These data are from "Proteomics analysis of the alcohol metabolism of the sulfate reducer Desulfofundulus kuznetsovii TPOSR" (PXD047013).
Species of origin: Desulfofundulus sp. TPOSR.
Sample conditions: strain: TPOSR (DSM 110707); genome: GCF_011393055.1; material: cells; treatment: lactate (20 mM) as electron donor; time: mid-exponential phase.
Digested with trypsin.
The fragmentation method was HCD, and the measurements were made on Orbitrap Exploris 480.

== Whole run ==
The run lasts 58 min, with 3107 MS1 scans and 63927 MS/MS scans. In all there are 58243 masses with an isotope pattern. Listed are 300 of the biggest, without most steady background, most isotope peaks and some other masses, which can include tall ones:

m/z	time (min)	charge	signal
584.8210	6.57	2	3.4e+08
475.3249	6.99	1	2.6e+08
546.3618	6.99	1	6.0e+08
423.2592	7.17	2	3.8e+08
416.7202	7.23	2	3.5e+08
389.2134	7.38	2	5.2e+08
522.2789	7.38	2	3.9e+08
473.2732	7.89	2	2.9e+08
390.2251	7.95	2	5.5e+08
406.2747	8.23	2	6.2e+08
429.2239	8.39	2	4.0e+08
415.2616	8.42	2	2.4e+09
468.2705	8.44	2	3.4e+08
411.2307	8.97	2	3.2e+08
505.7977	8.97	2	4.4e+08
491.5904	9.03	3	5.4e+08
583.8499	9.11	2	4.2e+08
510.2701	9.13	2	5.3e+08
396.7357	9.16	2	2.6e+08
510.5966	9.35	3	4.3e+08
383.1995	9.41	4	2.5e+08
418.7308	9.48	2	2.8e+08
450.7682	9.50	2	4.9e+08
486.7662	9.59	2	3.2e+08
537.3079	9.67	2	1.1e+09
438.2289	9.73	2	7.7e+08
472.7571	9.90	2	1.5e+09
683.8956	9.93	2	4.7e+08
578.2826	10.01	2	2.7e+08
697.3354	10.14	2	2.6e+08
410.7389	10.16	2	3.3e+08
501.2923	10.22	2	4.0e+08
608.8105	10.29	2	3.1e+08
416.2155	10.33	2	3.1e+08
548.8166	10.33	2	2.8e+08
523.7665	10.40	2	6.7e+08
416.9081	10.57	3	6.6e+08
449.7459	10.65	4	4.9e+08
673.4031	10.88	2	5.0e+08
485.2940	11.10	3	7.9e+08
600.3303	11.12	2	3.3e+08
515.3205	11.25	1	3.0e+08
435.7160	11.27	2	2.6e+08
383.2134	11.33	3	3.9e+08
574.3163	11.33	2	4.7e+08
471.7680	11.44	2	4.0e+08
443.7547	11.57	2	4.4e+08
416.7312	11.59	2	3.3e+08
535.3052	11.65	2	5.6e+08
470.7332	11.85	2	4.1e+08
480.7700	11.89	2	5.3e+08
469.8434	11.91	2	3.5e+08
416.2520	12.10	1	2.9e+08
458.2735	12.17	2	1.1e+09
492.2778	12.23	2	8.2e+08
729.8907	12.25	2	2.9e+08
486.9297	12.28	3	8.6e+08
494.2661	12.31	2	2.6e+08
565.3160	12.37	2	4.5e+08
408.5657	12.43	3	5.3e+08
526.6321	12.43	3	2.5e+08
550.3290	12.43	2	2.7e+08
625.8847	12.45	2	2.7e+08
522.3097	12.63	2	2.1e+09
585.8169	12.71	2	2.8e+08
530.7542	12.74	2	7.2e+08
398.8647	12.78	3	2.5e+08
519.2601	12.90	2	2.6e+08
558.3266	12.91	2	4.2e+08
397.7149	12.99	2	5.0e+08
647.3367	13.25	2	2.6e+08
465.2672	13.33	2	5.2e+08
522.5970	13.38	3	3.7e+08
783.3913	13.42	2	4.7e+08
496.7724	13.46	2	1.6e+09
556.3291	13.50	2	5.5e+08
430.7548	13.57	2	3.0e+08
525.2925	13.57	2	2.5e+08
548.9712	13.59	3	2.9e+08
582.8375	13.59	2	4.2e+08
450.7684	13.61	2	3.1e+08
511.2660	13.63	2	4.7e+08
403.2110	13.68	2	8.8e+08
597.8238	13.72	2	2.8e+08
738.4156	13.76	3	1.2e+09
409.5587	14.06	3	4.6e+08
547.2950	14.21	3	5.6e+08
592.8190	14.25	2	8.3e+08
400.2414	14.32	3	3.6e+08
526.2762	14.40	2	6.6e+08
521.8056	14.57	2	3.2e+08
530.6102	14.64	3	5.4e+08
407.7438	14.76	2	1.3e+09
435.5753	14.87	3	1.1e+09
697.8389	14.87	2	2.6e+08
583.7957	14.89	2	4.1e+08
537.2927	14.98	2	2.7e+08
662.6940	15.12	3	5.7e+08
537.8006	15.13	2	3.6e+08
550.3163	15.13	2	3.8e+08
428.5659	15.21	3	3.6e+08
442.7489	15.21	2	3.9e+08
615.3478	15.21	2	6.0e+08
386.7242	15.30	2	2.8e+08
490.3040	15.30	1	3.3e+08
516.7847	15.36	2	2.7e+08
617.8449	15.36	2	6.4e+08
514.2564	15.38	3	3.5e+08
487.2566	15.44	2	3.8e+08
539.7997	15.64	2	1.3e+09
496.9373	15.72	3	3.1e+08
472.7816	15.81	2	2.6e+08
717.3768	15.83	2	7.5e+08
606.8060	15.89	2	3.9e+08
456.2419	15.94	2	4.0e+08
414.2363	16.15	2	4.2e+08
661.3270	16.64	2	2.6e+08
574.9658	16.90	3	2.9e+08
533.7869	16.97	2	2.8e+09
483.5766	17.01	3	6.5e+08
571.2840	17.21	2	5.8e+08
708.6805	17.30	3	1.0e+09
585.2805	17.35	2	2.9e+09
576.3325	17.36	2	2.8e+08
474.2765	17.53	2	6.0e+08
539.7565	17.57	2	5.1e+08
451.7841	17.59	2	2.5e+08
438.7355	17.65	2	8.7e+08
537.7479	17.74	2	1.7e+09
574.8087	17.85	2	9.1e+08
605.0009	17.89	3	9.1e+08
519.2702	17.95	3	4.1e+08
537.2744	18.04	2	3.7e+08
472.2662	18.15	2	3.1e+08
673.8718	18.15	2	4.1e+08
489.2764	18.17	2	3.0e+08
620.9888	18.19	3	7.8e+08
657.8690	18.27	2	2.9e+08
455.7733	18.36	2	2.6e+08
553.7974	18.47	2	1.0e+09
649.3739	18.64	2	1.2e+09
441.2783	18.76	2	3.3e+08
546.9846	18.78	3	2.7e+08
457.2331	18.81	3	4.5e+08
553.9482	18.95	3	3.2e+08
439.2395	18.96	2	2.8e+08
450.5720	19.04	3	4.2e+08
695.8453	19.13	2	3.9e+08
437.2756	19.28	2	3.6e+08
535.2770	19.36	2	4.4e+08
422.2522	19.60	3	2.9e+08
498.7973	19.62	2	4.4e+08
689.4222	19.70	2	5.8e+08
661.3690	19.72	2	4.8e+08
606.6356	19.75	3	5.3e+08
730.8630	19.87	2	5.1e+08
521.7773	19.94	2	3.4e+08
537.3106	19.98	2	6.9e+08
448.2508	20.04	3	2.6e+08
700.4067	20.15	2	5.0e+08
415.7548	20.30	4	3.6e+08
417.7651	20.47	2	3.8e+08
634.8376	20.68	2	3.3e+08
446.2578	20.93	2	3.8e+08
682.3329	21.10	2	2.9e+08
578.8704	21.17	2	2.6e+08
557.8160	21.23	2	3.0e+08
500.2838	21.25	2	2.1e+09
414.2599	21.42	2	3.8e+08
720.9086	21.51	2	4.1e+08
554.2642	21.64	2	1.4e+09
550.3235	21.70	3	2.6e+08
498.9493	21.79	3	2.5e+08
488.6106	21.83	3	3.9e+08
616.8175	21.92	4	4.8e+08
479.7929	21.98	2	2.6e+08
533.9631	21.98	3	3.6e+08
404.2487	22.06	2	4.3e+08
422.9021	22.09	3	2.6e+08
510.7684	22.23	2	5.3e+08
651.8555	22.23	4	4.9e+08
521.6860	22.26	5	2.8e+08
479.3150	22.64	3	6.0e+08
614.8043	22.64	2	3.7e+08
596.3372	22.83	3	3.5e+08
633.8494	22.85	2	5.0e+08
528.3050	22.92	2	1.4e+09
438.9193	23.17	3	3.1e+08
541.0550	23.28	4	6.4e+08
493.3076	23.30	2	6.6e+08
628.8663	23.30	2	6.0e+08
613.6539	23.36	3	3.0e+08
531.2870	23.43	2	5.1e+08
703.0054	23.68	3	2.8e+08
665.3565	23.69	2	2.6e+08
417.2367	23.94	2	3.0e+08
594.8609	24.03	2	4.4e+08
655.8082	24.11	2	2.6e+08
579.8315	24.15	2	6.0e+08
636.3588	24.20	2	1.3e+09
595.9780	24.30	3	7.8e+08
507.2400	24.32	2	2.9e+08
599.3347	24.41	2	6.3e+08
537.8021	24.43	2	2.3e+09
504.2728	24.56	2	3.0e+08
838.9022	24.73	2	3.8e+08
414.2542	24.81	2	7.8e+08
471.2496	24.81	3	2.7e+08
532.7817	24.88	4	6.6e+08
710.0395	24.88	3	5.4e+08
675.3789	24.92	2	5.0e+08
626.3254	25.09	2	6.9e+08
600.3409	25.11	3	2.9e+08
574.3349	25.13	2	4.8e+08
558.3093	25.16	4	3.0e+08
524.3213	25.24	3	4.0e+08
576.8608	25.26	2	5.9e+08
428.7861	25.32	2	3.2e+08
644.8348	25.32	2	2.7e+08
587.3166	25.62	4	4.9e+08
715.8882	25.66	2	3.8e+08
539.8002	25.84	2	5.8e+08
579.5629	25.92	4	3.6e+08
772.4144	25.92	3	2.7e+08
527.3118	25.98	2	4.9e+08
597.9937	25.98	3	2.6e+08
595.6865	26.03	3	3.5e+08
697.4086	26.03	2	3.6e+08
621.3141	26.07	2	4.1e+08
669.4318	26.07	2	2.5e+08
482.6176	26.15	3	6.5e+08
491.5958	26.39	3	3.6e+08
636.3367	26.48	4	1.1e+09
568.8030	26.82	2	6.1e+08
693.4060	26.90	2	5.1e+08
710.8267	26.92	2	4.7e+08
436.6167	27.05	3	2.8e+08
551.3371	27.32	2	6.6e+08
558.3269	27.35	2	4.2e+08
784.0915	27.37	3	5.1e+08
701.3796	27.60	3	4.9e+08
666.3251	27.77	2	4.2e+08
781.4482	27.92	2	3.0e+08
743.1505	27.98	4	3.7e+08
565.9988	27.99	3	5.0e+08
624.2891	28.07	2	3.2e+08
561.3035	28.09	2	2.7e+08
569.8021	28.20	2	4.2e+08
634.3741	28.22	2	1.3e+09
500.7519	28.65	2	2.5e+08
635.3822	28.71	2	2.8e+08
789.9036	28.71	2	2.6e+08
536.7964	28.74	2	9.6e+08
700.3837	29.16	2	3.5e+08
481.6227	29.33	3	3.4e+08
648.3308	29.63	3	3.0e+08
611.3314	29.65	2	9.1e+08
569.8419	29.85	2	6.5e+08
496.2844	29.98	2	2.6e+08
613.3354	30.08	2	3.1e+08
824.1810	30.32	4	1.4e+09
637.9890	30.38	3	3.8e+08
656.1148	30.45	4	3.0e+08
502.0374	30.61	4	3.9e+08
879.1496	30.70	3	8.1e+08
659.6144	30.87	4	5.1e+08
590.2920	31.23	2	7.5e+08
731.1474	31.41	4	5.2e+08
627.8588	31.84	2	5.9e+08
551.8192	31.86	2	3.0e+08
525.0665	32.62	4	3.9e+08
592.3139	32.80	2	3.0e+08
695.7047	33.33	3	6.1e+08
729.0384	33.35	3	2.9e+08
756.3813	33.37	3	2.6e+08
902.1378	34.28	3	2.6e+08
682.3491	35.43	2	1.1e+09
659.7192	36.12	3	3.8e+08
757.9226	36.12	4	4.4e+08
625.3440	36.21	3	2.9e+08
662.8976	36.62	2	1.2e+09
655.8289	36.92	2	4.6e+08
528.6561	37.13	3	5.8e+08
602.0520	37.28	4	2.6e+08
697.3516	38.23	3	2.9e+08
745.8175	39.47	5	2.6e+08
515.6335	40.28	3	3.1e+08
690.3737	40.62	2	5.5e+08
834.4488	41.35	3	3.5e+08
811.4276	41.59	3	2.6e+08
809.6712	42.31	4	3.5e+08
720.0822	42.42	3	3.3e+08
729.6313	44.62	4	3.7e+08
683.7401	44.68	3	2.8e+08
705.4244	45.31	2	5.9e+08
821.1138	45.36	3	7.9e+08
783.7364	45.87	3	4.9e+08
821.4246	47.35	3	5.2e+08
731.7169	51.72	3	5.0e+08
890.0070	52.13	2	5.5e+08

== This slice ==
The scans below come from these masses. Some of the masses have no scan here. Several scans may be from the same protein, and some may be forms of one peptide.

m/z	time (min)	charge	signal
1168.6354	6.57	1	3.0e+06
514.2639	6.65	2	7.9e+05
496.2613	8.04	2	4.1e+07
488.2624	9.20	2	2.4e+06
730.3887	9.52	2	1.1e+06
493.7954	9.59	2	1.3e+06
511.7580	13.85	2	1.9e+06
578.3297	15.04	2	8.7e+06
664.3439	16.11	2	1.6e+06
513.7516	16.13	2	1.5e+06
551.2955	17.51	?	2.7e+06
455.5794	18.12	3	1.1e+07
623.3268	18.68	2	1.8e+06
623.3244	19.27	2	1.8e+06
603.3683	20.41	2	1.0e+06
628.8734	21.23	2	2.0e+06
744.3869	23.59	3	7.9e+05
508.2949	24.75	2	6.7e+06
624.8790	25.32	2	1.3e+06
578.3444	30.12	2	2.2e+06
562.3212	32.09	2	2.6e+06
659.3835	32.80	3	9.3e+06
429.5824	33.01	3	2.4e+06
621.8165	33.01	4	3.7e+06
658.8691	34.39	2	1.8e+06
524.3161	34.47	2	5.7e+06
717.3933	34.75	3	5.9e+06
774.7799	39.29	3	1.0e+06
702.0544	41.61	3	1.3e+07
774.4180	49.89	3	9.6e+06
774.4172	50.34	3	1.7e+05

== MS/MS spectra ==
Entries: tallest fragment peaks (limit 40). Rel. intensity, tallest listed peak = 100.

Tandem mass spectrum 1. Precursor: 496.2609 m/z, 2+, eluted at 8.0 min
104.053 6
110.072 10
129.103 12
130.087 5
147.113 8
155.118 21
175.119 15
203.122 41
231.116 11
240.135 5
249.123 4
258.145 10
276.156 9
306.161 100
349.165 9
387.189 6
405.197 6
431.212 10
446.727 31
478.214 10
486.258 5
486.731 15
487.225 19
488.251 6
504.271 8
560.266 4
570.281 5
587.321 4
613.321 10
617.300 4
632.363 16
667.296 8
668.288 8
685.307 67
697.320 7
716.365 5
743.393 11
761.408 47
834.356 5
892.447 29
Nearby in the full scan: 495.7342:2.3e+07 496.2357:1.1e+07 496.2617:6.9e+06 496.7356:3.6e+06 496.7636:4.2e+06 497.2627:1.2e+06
Call: VMEKVEEK, probability 99%
Assigned peaks: 104.053 (immonium M); 129.103 (y1-H2O); 130.087 (y1-NH3); 147.113 (y1); 203.122 (a2); 231.116 (b2); 258.145 (y2-H2O); 276.156 (y2); 387.189 (y3-H2O); 405.197 (y3); 446.727 (y7^2); 486.258 (y4-H2O); 488.251 (b4); 504.271 (y4); 587.321 (b5); 632.363 (y5); 716.365 (b6); 743.393 (y6-H2O); 761.408 (y6); 892.447 (y7)

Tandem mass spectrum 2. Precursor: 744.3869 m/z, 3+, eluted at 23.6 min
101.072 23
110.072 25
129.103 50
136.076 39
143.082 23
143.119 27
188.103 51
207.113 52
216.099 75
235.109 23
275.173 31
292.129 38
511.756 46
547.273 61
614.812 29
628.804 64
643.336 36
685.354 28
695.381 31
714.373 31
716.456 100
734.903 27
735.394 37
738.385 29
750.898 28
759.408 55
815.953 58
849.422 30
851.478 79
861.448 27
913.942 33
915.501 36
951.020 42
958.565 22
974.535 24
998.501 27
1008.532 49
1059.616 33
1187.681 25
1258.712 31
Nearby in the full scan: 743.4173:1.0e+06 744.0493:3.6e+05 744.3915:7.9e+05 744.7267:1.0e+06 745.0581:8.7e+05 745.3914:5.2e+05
Call: AVEQN(+0.98)RVSHAYLFAGPEGVGK isolated at M+1, probability 65%; alternatively AVEQ(+0.98)NRVSHAYLFAGPEGVGK isolated at M+1, probability 15%; alternatively something else, probability 20%
Assigned peaks, taking the likeliest candidate: 101.072 (immonium Q); 110.072 (immonium H); 129.103 (y1-H2O); 136.076 (immonium Y); 143.119 (a2); 511.756 (b9^2); 547.273 (b10^2); 628.804 (b11^2); 643.336 (y7); 685.354 (b12^2); 714.373 (y8); 738.385 (prec-NH3^3); 861.448 (y9); 974.535 (y10)

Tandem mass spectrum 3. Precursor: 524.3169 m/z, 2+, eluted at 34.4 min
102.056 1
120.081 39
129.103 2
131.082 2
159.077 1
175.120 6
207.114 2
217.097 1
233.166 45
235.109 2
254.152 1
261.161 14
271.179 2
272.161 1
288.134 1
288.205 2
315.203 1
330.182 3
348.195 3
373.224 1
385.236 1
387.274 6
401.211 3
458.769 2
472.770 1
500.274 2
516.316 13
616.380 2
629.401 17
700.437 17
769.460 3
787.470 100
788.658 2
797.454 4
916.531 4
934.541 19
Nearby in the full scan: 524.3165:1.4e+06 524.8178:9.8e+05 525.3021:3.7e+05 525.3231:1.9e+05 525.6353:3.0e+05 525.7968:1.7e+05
Call: LFSALEVIR, probability 99%
Assigned peaks: 102.056 (immonium E); 120.081 (immonium F); 131.082 (int. SA-CO); 159.077 (int. SA); 175.120 (y1); 207.114 (int. FS-CO); 217.097 (int. FS-H2O); 233.166 (a2); 235.109 (int. FS); 254.152 (int. SAL-H2O); 261.161 (b2); 271.179 (y2-NH3); 272.161 (int. SAL); 288.205 (y2); 315.203 (y5^2); 330.182 (b3-H2O); 348.195 (b3); 385.236 (y7-H2O^2); 387.274 (y3); 458.769 (y8-H2O^2); 516.316 (y4); 629.401 (y5); 700.437 (y6); 769.460 (y7-H2O); 787.470 (y7); 916.531 (y8-H2O); 934.541 (y8)

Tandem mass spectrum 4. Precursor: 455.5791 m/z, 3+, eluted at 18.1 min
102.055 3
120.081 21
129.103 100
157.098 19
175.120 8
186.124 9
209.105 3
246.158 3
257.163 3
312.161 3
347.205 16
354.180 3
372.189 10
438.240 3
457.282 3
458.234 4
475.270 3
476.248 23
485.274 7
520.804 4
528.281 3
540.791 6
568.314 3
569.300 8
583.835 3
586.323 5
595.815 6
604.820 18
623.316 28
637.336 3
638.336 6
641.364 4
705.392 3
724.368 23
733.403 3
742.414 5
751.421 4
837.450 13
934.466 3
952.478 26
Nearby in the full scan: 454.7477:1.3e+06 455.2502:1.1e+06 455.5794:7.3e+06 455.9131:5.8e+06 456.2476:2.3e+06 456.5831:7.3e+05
Call: GVAGKDLTFETAR, probability 99%
Assigned peaks: 102.055 (immonium E); 120.081 (immonium F); 129.103 (a2); 157.098 (b2); 175.120 (y1); 186.124 (int. GK); 246.158 (y2); 257.163 (int. AGK); 312.161 (y5^2); 347.205 (y3); 372.189 (int. AGKD); 458.234 (y4-H2O); 476.248 (y4); 528.281 (b6); 540.791 (y9^2); 569.300 (y10^2); 595.815 (b12^2); 604.820 (y11^2); 623.316 (y5); 641.364 (b7); 724.368 (y6); 742.414 (b8); 837.450 (y7); 934.466 (y8-H2O); 952.478 (y8)

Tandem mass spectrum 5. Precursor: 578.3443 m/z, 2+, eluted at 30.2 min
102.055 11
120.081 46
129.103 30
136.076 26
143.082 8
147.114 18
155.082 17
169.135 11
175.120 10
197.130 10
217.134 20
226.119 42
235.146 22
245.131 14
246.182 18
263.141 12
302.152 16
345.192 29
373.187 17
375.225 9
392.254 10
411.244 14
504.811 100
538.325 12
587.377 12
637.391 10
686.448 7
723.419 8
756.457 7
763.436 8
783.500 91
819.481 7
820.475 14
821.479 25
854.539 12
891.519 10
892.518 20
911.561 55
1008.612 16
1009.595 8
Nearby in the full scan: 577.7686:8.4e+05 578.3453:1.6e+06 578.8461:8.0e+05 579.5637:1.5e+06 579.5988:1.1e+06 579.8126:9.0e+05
Call: FPGAPVLVEVK, probability 99%
Assigned peaks: 102.055 (immonium E); 120.081 (immonium F); 129.103 (y1-H2O); 147.114 (y1); 155.082 (int. PG); 169.135 (int. PV-CO); 197.130 (int. PV); 217.134 (a2); 226.119 (int. PGA); 245.131 (b2); 246.182 (y2); 302.152 (b3); 345.192 (a4); 373.187 (b4); 375.225 (y3); 392.254 (y7^2); 504.811 (y10^2); 538.325 (int. PVLVE); 587.377 (y5); 637.391 (int. PVLVEV); 686.448 (y6); 783.500 (y7); 854.539 (y8); 911.561 (y9); 1008.612 (y10)

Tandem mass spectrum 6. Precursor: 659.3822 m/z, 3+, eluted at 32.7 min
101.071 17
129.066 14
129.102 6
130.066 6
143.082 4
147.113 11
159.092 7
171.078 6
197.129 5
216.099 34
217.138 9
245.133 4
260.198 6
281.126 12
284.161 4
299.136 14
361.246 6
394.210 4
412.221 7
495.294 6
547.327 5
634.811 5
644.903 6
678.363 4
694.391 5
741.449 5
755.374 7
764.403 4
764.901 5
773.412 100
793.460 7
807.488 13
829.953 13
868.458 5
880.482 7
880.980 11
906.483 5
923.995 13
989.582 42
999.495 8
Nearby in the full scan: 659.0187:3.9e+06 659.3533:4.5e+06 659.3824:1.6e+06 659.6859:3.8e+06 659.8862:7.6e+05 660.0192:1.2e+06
Call: MILGGQAVASQLPLVSHVR, probability 60%; alternatively LSPYVLYKARPELEIGK, probability 5%; alternatively something else, probability 35%
Assigned peaks, taking the likeliest candidate: 101.071 (immonium Q); 217.138 (a2); 245.133 (b2); 807.488 (y7)

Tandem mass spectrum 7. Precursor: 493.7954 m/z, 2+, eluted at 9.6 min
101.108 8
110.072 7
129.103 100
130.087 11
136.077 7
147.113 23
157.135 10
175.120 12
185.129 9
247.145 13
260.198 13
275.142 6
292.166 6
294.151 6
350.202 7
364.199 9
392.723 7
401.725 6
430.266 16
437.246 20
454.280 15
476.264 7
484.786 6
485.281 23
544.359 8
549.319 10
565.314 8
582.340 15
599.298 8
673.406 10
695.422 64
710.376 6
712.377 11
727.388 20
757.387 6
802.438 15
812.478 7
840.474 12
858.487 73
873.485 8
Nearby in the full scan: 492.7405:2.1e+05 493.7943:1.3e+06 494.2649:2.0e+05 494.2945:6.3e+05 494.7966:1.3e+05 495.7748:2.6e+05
Call: KYLQGHLK, probability 99%
Assigned peaks: 101.108 (a1); 110.072 (immonium H); 129.103 (y1-H2O); 130.087 (y1-NH3); 136.077 (immonium Y); 147.113 (y1); 260.198 (y2); 275.142 (b2-NH3); 292.166 (b2); 364.199 (b6^2); 454.280 (y4); 484.786 (prec-H2O^2); 485.281 (prec-NH3^2); 565.314 (y5-NH3); 582.340 (y5); 695.422 (y6); 727.388 (b6); 812.478 (a7); 840.474 (b7); 858.487 (y7)

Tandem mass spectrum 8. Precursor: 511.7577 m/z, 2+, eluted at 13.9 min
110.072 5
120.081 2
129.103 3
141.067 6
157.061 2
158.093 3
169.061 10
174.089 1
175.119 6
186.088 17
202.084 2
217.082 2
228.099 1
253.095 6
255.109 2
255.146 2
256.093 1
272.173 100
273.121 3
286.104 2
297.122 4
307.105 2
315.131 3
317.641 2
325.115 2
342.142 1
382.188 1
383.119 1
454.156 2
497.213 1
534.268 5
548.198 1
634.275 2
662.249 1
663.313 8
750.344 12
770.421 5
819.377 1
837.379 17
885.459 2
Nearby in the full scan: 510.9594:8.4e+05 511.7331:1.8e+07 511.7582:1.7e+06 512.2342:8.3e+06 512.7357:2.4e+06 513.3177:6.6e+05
Call: HDPFHIEK, probability 65%; alternatively something else, probability 35%
Assigned peaks: 110.072 (immonium H); 120.081 (immonium F); 129.103 (y1-H2O); 253.095 (b2); 317.641 (b5^2); 497.213 (b4); 634.275 (b5); 770.421 (y6); 885.459 (y7)

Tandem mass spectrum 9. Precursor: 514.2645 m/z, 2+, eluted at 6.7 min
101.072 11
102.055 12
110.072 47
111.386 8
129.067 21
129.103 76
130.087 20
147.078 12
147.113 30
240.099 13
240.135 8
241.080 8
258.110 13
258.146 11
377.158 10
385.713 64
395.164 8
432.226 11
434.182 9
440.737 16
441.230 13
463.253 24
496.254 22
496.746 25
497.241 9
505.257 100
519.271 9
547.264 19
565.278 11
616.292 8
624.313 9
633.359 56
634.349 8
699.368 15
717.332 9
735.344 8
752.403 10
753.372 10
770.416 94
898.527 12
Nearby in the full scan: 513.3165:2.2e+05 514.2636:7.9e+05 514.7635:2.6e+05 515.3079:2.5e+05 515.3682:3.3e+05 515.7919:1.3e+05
Call: EQHGLSTQK, probability 90%
Assigned peaks: 101.072 (immonium Q); 102.055 (a1); 110.072 (immonium H); 129.103 (y1-H2O); 130.087 (y1-NH3); 147.113 (y1); 240.099 (b2-H2O); 241.080 (b2-NH3); 258.110 (b2); 258.146 (y2-NH3); 377.158 (b3-H2O); 385.713 (y7^2); 395.164 (b3); 434.182 (b4-H2O); 440.737 (y8-H2O^2); 441.230 (y8-NH3^2); 463.253 (y4); 505.257 (prec-H2O^2); 547.264 (b5-H2O); 565.278 (b5); 633.359 (y6); 735.344 (b7-H2O); 752.403 (y7-H2O); 770.416 (y7)

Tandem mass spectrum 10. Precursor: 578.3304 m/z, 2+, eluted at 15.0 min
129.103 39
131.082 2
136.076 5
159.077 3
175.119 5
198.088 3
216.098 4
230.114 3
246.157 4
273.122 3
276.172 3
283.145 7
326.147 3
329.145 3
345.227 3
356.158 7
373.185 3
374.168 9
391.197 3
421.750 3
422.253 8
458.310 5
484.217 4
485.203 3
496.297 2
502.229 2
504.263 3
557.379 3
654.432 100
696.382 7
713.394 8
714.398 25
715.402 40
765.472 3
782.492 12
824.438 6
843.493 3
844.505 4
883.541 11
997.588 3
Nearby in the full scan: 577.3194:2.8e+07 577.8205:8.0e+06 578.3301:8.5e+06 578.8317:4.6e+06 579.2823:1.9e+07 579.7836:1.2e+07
Call: ASNTQPVLVAR, probability 99%
Assigned peaks: 131.082 (a2); 159.077 (b2); 175.119 (y1); 198.088 (int. NT-H2O); 216.098 (int. NT); 230.114 (int. TQ); 246.157 (y2); 273.122 (b3); 345.227 (y3); 356.158 (b4-H2O); 374.168 (b4); 458.310 (y4); 484.217 (b5-H2O); 485.203 (b5-NH3); 502.229 (b5); 557.379 (y5); 654.432 (y6); 765.472 (y7-NH3); 782.492 (y7); 883.541 (y8); 997.588 (y9)

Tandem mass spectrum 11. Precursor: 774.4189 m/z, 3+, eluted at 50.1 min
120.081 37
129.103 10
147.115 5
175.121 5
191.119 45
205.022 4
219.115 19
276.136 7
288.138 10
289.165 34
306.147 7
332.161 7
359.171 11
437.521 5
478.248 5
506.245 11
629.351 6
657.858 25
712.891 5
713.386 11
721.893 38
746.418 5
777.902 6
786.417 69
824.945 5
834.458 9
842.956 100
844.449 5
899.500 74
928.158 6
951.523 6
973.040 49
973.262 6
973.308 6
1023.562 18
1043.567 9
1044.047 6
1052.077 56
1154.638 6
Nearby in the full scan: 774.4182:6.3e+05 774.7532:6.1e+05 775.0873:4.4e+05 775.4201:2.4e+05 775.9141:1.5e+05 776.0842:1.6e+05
Call: AFGTFLLEQGLSEVLVGRDNR, probability 99%
Assigned peaks: 120.081 (immonium F); 175.121 (y1); 191.119 (a2); 219.115 (b2); 276.136 (b3); 288.138 (int. FGT-H2O); 289.165 (y2); 306.147 (int. FGT); 359.171 (b4-H2O); 506.245 (b5-H2O); 629.351 (y11^2); 657.858 (y12^2); 712.891 (y13-H2O^2); 713.386 (y13-NH3^2); 721.893 (y13^2); 777.902 (y14-NH3^2); 786.417 (y14^2); 834.458 (y15-NH3^2); 842.956 (y15^2); 899.500 (y16^2); 973.040 (y17^2); 1023.562 (y18^2); 1043.567 (y19-NH3^2); 1052.077 (y19^2)

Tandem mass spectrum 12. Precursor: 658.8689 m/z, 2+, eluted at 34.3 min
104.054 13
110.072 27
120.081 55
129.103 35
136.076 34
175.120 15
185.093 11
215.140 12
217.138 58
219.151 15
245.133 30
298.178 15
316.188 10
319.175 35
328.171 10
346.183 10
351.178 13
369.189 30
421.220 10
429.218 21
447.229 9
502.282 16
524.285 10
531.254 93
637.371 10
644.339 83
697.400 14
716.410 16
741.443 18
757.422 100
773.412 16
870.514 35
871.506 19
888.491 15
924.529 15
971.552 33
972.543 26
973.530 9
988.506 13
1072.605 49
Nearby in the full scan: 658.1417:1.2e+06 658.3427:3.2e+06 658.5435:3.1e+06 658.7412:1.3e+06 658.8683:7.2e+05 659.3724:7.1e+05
Call: MLTTLLLPDSGR, probability 99%
Assigned peaks: 104.054 (immonium M); 175.120 (y1); 215.140 (int. LT); 217.138 (a2); 245.133 (b2); 298.178 (int. LTT-H2O); 316.188 (int. LTT); 319.175 (y3); 328.171 (b3-H2O); 346.183 (b3); 429.218 (b4-H2O); 447.229 (b4); 531.254 (y5); 644.339 (y6); 757.422 (y7); 870.514 (y8); 971.552 (y9); 1072.605 (y10)

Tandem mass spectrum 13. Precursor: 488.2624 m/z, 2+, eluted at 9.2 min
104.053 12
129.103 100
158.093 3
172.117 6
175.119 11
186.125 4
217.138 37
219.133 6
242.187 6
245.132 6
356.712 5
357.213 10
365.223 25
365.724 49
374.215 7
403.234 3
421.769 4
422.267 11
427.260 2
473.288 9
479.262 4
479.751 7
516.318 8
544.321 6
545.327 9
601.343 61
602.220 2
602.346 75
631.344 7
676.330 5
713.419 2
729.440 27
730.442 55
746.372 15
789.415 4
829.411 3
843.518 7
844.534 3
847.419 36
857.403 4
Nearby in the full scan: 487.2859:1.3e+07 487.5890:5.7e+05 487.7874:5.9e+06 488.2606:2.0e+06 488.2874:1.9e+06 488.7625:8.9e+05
Call: no peptide assigned

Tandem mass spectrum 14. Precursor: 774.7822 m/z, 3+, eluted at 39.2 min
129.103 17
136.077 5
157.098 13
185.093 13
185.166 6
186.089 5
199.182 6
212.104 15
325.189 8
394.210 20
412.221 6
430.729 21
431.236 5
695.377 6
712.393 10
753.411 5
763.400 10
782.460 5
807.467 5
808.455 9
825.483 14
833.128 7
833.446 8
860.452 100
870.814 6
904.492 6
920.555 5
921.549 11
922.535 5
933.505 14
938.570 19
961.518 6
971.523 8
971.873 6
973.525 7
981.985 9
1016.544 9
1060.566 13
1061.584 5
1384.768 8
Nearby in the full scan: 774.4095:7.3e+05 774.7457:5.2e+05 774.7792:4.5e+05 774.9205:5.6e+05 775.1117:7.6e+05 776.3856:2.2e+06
Call: ILAANTQLIPNLSIPSTETGIR, probability 90%
Assigned peaks: 157.098 (int. PS-CO); 185.093 (int. PS); 186.089 (int. AN); 199.182 (a2); 212.104 (int. PN); 325.189 (int. IPN); 412.221 (int. PNLS); 430.729 (y8^2); 695.377 (b7-NH3); 712.393 (b7); 763.400 (y7); 807.467 (b8-H2O); 808.455 (b8-NH3); 825.483 (b8); 860.452 (y8); 920.555 (b9-H2O); 921.549 (b9-NH3); 938.570 (b9); 973.525 (y9); 1060.566 (y10); 1384.768 (y13)

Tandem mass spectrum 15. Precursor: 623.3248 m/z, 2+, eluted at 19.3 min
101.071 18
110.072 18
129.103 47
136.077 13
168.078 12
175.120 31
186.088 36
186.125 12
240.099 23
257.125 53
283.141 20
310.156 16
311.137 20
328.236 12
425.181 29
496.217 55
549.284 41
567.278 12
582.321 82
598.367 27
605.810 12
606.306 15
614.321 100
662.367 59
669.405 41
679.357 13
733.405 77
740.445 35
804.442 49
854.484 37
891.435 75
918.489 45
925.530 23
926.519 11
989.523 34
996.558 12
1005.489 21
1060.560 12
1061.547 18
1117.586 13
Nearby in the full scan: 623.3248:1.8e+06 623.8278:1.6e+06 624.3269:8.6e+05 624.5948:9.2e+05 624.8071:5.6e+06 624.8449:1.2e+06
Call: QGAANAALNM(+15.99)IR, probability 99%
Assigned peaks: 101.071 (a1); 168.078 (b2-H2O); 175.120 (y1); 186.088 (b2); 240.099 (b3-NH3); 257.125 (b3); 311.137 (b4-NH3); 425.181 (b5-NH3); 496.217 (b6-NH3); 549.284 (y4); 598.367 (y5-CH4SO); 614.321 (prec-H2O^2); 662.367 (y5); 669.405 (y6-CH4SO); 679.357 (b8-H2O); 733.405 (y6); 740.445 (y7-CH4SO); 804.442 (y7); 854.484 (y8-CH4SO); 918.489 (y8); 925.530 (y9-CH4SO); 989.523 (y9); 996.558 (y10-CH4SO); 1060.560 (y10); 1117.586 (y11)

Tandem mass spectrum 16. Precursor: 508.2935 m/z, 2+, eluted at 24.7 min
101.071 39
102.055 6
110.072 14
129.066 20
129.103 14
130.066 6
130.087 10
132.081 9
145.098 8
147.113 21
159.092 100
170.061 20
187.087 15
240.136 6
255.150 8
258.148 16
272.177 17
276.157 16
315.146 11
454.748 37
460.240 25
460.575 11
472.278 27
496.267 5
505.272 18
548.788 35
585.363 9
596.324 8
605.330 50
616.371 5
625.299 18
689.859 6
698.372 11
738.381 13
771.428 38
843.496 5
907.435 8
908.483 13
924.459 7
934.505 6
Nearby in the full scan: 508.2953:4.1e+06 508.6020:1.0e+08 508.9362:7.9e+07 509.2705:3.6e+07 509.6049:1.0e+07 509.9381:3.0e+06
Call: TANLLDLQK, probability 90%
Assigned peaks: 101.071 (immonium Q); 129.103 (y1-H2O); 130.087 (y1-NH3); 145.098 (a2); 147.113 (y1); 258.148 (y2-NH3); 616.371 (y5); 843.496 (y7)
Probable second peptide in the scan: GAWLSTHGELPVEK (3+, m/z 508.60): 129.066 (b2); 276.157 (y2); 315.146 (b3); 472.278 (y4); 585.363 (y5); 771.428 (y7); 908.483 (y8)

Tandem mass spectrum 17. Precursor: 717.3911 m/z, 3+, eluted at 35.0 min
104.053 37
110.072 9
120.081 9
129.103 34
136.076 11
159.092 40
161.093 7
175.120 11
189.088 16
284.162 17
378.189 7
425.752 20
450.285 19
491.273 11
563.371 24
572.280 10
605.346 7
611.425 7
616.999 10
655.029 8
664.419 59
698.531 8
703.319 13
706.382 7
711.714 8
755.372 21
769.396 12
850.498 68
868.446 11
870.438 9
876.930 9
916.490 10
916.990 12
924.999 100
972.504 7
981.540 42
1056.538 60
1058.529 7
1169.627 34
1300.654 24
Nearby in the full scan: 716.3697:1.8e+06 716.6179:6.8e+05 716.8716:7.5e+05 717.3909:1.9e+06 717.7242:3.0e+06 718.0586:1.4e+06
Call: no confident match

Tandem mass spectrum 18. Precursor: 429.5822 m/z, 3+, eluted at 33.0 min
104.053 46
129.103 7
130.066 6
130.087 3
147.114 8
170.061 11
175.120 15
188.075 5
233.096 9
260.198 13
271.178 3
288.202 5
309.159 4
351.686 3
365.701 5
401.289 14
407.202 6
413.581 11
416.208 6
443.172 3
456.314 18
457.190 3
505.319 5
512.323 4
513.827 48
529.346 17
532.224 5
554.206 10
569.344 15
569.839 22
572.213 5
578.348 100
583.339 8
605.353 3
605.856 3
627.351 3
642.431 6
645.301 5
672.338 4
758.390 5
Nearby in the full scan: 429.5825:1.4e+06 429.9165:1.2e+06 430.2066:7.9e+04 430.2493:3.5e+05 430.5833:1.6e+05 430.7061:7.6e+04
Call: MEDRLLQLLR, probability 99%
Assigned peaks: 104.053 (immonium M); 175.120 (y1); 233.096 (a2); 271.178 (y2-NH3); 288.202 (y2); 401.289 (y3); 456.314 (y7^2); 505.319 (y8-NH3^2); 512.323 (y4-NH3); 513.827 (y8^2); 529.346 (y4); 532.224 (b4); 569.344 (y9-H2O^2); 569.839 (y9-NH3^2); 578.348 (y9^2); 642.431 (y5); 645.301 (b5); 758.390 (b6)

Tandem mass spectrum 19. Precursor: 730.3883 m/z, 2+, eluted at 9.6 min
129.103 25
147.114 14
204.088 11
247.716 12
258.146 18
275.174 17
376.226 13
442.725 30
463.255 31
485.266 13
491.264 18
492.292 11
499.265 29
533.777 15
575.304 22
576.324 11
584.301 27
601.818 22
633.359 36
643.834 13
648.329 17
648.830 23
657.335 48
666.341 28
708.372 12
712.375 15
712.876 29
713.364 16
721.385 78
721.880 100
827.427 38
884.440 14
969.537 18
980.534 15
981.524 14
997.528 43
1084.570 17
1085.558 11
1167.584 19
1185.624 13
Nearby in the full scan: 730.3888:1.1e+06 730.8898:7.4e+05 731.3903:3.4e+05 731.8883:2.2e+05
Against scan 9, this peptide measures about 432.25 Da heavier. The peaks in common include that scan's y1, y4 and y6. Shifted by that mass: scan 9's b3 to 827.427 (b6 here), b5 to 997.528 (b8 here).
Call: YLREQHGLSTQK, probability 99%
Assigned peaks: 129.103 (y1-H2O); 147.114 (y1); 258.146 (y2-NH3); 275.174 (y2); 376.226 (y3); 442.725 (b7^2); 463.255 (y4); 499.265 (b8^2); 533.777 (b9-H2O^2); 576.324 (y5); 584.301 (b10-H2O^2); 633.359 (y6); 648.329 (b11-H2O^2); 648.830 (b11-NH3^2); 657.335 (b11^2); 721.385 (prec-H2O^2); 721.880 (prec-NH3^2); 827.427 (b6); 884.440 (b7); 969.537 (a8); 997.528 (b8); 1084.570 (b9); 1167.584 (b10-H2O); 1185.624 (b10)

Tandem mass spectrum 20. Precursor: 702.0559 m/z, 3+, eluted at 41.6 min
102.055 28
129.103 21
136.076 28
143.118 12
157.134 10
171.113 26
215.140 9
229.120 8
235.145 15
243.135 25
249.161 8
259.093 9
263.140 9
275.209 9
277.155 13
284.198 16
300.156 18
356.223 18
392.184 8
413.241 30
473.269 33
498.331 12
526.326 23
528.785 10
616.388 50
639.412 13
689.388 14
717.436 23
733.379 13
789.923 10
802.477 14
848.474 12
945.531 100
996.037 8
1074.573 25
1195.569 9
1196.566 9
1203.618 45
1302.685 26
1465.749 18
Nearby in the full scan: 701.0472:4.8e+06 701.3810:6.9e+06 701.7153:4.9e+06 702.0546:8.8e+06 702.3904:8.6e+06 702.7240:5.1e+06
Call: LGLELLYVAEPM(+15.99)TPMLK(+42.01)K, probability 45%; alternatively LGLELLYVAEPMTPM(+15.99)LK(+42.01)K, probability 40%; alternatively something else, probability 15%
Assigned peaks, taking the likeliest candidate: 102.055 (immonium E); 129.103 (y1-H2O); 136.076 (immonium Y); 143.118 (a2); 171.113 (b2); 284.198 (b3); 300.156 (int. GLE); 356.223 (int. LEL); 413.241 (b4); 498.331 (a5); 526.326 (b5); 639.412 (b6); 733.379 (y12^2); 789.923 (y13^2); 802.477 (b7); 996.037 (y17^2); 1203.618 (y10); 1302.685 (y11); 1465.749 (y12)

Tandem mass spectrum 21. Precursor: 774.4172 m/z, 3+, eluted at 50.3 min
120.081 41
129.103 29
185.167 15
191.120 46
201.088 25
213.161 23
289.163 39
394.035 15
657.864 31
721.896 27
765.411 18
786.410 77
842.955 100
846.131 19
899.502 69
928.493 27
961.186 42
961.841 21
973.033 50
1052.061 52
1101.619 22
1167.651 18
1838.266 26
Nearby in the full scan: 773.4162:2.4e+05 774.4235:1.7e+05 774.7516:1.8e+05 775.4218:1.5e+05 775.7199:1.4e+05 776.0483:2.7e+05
The same precursor as scan 11 and at about the same time. The peaks in common include scan 11's y2, y12^2, y13^2, y14^2, y15^2, y16^2, y17^2 and y19^2.
Call: AFGTFLLEQGLSEVLVGRDNR, probability 90%
Assigned peaks: 120.081 (immonium F); 185.167 (int. VL-CO); 191.120 (a2); 213.161 (int. VL); 289.163 (y2); 657.864 (y12^2); 721.896 (y13^2); 786.410 (y14^2); 842.955 (y15^2); 899.502 (y16^2); 973.033 (y17^2); 1052.061 (y19^2)

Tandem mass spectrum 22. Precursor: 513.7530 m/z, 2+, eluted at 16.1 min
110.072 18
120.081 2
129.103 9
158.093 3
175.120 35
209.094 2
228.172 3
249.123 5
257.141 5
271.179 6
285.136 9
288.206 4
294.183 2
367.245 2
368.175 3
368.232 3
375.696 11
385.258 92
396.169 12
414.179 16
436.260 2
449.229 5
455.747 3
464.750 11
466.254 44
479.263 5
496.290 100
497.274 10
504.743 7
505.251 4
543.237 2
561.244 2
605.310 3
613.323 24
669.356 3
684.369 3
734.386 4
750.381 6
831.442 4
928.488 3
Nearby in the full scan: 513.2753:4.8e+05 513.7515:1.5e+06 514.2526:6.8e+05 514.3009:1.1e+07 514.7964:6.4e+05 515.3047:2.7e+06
Call: EFHFPGHR, probability 99%
Assigned peaks: 110.072 (immonium H); 120.081 (immonium F); 158.093 (y1-NH3); 175.120 (y1); 249.123 (a2); 375.696 (y6^2); 396.169 (b3-H2O); 414.179 (b3); 449.229 (y7^2); 466.254 (y4); 504.743 (prec-H2O^2); 543.237 (b4-H2O); 561.244 (b4); 613.323 (y5); 750.381 (y6)

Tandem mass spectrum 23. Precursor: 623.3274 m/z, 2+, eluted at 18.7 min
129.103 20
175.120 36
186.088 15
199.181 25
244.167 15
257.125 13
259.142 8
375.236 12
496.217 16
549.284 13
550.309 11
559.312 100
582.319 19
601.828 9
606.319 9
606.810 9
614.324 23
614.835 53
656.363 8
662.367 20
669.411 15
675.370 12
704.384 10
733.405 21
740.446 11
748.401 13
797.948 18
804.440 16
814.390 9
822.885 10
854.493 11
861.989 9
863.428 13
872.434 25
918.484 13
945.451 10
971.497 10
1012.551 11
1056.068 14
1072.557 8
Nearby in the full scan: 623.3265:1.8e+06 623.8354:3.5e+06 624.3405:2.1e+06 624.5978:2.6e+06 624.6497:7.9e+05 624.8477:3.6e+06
Same precursor as scan 15. Shared peaks include that scan's b2, b3, y1, y4, y5, y6, y7 and y8.
Call: QGAANAALNM(+15.99)IR, probability 99%
Assigned peaks: 175.120 (y1); 186.088 (b2); 257.125 (b3); 496.217 (b6-NH3); 549.284 (y4); 614.324 (prec-H2O^2); 662.367 (y5); 669.411 (y6-CH4SO); 733.405 (y6); 740.446 (y7-CH4SO); 804.440 (y7); 854.493 (y8-CH4SO); 918.484 (y8)

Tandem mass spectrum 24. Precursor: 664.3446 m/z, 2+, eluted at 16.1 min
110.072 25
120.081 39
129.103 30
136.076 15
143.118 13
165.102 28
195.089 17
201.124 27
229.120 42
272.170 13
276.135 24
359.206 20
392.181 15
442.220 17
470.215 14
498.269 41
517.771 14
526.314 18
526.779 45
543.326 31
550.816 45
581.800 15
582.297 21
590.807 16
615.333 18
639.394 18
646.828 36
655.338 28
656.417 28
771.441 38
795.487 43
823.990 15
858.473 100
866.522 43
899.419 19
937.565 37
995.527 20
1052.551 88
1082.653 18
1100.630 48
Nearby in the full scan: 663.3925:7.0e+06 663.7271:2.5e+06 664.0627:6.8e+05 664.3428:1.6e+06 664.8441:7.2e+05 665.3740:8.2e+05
Call: FQGHSDIALSPR, probability 99%
Assigned peaks: 110.072 (immonium H); 120.081 (immonium F); 195.089 (int. GH); 201.124 (int. LS); 229.120 (int. DI); 272.170 (y2); 276.135 (b2); 359.206 (y3); 442.220 (a4); 470.215 (b4); 498.269 (y9^2); 517.771 (y10-H2O^2); 526.779 (y10^2); 543.326 (y5); 581.800 (y11-H2O^2); 582.297 (y11-NH3^2); 590.807 (y11^2); 639.394 (y6-NH3); 655.338 (prec-H2O^2); 656.417 (y6); 771.441 (y7); 858.473 (y8); 995.527 (y9); 1052.551 (y10)

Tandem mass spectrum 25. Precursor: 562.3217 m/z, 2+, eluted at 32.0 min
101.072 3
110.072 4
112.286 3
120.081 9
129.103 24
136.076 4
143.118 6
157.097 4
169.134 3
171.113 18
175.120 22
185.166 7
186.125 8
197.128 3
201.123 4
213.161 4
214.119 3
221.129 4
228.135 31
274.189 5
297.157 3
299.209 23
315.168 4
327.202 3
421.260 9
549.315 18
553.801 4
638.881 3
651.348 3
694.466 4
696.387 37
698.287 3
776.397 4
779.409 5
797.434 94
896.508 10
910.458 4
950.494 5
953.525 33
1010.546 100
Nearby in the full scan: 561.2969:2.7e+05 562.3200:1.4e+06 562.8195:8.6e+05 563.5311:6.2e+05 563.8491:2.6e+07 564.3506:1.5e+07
Call: IGGVTFQFVR, probability 99%
Assigned peaks: 101.072 (immonium Q); 120.081 (immonium F); 129.103 (int. GV-CO); 143.118 (a2); 157.097 (int. GV); 171.113 (b2); 175.120 (y1); 201.123 (int. VT); 214.119 (int. GGV); 228.135 (b3); 274.189 (y2); 299.209 (a4); 315.168 (int. GGVT); 327.202 (b4); 421.260 (y3); 549.315 (y4); 553.801 (prec-NH3^2); 696.387 (y5); 797.434 (y6); 896.508 (y7); 953.525 (y8); 1010.546 (y9)

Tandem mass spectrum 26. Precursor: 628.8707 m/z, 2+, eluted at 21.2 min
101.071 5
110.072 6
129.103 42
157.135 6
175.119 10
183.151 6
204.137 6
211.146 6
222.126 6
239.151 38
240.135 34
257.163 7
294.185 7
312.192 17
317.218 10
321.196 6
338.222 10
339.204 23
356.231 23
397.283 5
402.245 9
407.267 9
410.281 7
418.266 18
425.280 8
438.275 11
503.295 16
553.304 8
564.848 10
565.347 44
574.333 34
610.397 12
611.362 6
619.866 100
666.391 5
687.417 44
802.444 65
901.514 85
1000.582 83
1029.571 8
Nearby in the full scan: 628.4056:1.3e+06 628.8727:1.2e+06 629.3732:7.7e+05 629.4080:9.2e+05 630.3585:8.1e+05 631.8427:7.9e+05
Call: QKVVDLATGLGR, probability 99%
Assigned peaks: 101.071 (a1); 175.119 (y1); 239.151 (b2-H2O); 240.135 (b2-NH3); 257.163 (b2); 338.222 (b3-H2O); 339.204 (b3-NH3); 356.231 (b3); 402.245 (y4); 438.275 (b4-NH3); 503.295 (y5); 553.304 (b5-NH3); 564.848 (y11^2); 574.333 (y6); 619.866 (prec-H2O^2); 666.391 (b6-NH3); 687.417 (y7); 802.444 (y8); 901.514 (y9); 1000.582 (y10)

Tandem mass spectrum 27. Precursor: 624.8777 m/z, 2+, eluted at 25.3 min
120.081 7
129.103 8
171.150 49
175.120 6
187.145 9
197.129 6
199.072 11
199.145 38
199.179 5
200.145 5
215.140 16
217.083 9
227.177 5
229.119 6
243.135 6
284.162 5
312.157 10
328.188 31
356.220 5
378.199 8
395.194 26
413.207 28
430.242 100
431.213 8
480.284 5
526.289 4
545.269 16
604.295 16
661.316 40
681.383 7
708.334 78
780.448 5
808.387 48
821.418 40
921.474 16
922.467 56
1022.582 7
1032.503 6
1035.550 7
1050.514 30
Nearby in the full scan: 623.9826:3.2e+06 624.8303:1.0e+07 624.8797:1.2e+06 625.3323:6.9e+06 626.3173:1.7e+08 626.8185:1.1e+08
Call: ILELVLQHGAR, probability 90%
Assigned peaks: 175.120 (y1); 199.179 (a2); 227.177 (b2); 356.220 (b3); 681.383 (y6); 780.448 (y7); 1022.582 (y9)
Probable second peptide in the scan: VVEIFGPESSGK (2+, m/z 624.83): 199.145 (b2); 328.188 (b3); 378.199 (y4); 604.295 (y6); 661.316 (y7); 808.387 (y8); 921.474 (y9); 1050.514 (y10)

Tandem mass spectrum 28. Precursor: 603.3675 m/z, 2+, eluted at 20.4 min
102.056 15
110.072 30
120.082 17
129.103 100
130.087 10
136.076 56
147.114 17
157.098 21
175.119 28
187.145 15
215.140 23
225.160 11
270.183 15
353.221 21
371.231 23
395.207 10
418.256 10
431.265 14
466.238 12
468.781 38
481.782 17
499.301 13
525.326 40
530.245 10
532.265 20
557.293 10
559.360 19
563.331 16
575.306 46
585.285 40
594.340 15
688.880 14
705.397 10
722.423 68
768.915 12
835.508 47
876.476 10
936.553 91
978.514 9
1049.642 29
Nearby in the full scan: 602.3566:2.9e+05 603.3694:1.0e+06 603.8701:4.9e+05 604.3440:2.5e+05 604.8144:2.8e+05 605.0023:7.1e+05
Call: GVITIYKGNLK, probability 99%
Assigned peaks: 129.103 (a2); 130.087 (y1-NH3); 136.076 (immonium Y); 147.114 (y1); 157.098 (b2); 187.145 (int. IT-CO); 215.140 (int. IT); 270.183 (b3); 353.221 (b4-H2O); 371.231 (b4); 418.256 (y7^2); 431.265 (y4); 468.781 (y8^2); 525.326 (y9^2); 559.360 (y5); 705.397 (y6-NH3); 722.423 (y6); 835.508 (y7); 936.553 (y8); 1049.642 (y9)

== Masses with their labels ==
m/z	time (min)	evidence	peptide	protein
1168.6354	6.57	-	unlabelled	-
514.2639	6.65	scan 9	EQHGLSTQK	Helix-turn-helix (A0A1M6L057)
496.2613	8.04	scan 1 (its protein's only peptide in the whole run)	VMEKVEEK	Uncharacterized protein (A0A1M6BB56) (rests on one peptide)
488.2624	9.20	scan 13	unlabelled	-
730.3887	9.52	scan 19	YLREQHGLSTQK	Helix-turn-helix (A0A1M6L057)
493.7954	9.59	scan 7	KYLQGHLK	Predicted nucleotidyltransferase (A0A1M6K3R1)
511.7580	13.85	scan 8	HDPFHIEK (uncertain)	TGS domain-containing protein (A0A1M6AFM7), if the peptide is right
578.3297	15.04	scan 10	ASNTQPVLVAR	Phosphomannomutase / phosphoglucomutase (A0A1M6FSZ0)
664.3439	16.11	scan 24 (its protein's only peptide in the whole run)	FQGHSDIALSPR	cobC (rests on one peptide)
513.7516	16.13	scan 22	EFHFPGHR	cinA
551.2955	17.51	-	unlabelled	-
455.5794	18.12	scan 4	GVAGKDLTFETAR	Phosphomannomutase / phosphoglucomutase (A0A1M6FSZ0)
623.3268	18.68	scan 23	QGAANAALNM(+15.99)IR	cinA
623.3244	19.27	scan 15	QGAANAALNM(+15.99)IR	cinA
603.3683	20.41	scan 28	GVITIYKGNLK	disA
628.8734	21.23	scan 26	QKVVDLATGLGR	DNA polymerase III subunit delta' (A0A1M6HUX1)
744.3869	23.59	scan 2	AVEQN(+0.98)RVSHAYLFAGPEGVGK isolated at M+1 (uncertain)	DNA polymerase III subunit delta' (A0A1M6HUX1), if the peptide is right
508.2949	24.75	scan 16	TANLLDLQK	Phosphomannomutase / phosphoglucomutase (A0A1M6FSZ0)
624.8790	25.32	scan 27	ILELVLQHGAR	mnmE
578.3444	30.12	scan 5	FPGAPVLVEVK	Phosphomannomutase / phosphoglucomutase (A0A1M6FSZ0)
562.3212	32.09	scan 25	IGGVTFQFVR	Forkhead associated (FHA) domain, binds pSer, pThr, pTyr (A0A1M6BPF0)
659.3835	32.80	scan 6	MILGGQAVASQLPLVSHVR (uncertain)	mnmE, if the peptide is right
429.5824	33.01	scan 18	MEDRLLQLLR	disA
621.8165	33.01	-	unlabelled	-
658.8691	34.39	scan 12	MLTTLLLPDSGR	ATP-binding cassette domain-containing protein (A0A6N7IPH9)
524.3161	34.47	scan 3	LFSALEVIR	TGS domain-containing protein (A0A1M6AFM7)
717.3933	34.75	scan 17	unlabelled	-
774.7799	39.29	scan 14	ILAANTQLIPNLSIPSTETGIR	disA
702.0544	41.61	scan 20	LGLELLYVAEPM(+15.99)TPMLK(+42.01)K (site uncertain)	4Fe-4S dicluster domain-containing protein (A0A6N7IM53)
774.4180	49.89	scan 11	AFGTFLLEQGLSEVLVGRDNR	Phosphomannomutase / phosphoglucomutase (A0A1M6FSZ0)
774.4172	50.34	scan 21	AFGTFLLEQGLSEVLVGRDNR	Phosphomannomutase / phosphoglucomutase (A0A1M6FSZ0)

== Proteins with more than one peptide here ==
- Scans 4, 5, 10, 11, 16 and 21: 5 peptides of Phosphomannomutase / phosphoglucomutase (SAMN02745219_01537, A0A1M6FSZ0, Desulfofundulus thermosubterraneus). These scans cover residues 20-32, 37-57, 221-229, 276-286 and 422-432 of its 465 residues.
- Scans 9 and 19: 2 peptides of Helix-turn-helix (SAMN02745219_03016, A0A1M6L057, Desulfofundulus thermosubterraneus). These scans cover residues 13-24 of its 76 residues.
- Scans 14, 18 and 28: 3 peptides of DNA integrity scanning protein DisA (disA, A0A1M6MKQ6, Desulfofundulus thermosubterraneus). These scans cover residues 1-10, 80-101 and 124-134 of its 351 residues.
- Scans 15, 22 and 23: 2 peptides of Putative competence-damage inducible protein (cinA, A0A1M6B8G2, Desulfofundulus thermosubterraneus). These scans cover residues 459-466 and 471-482 of its 489 residues.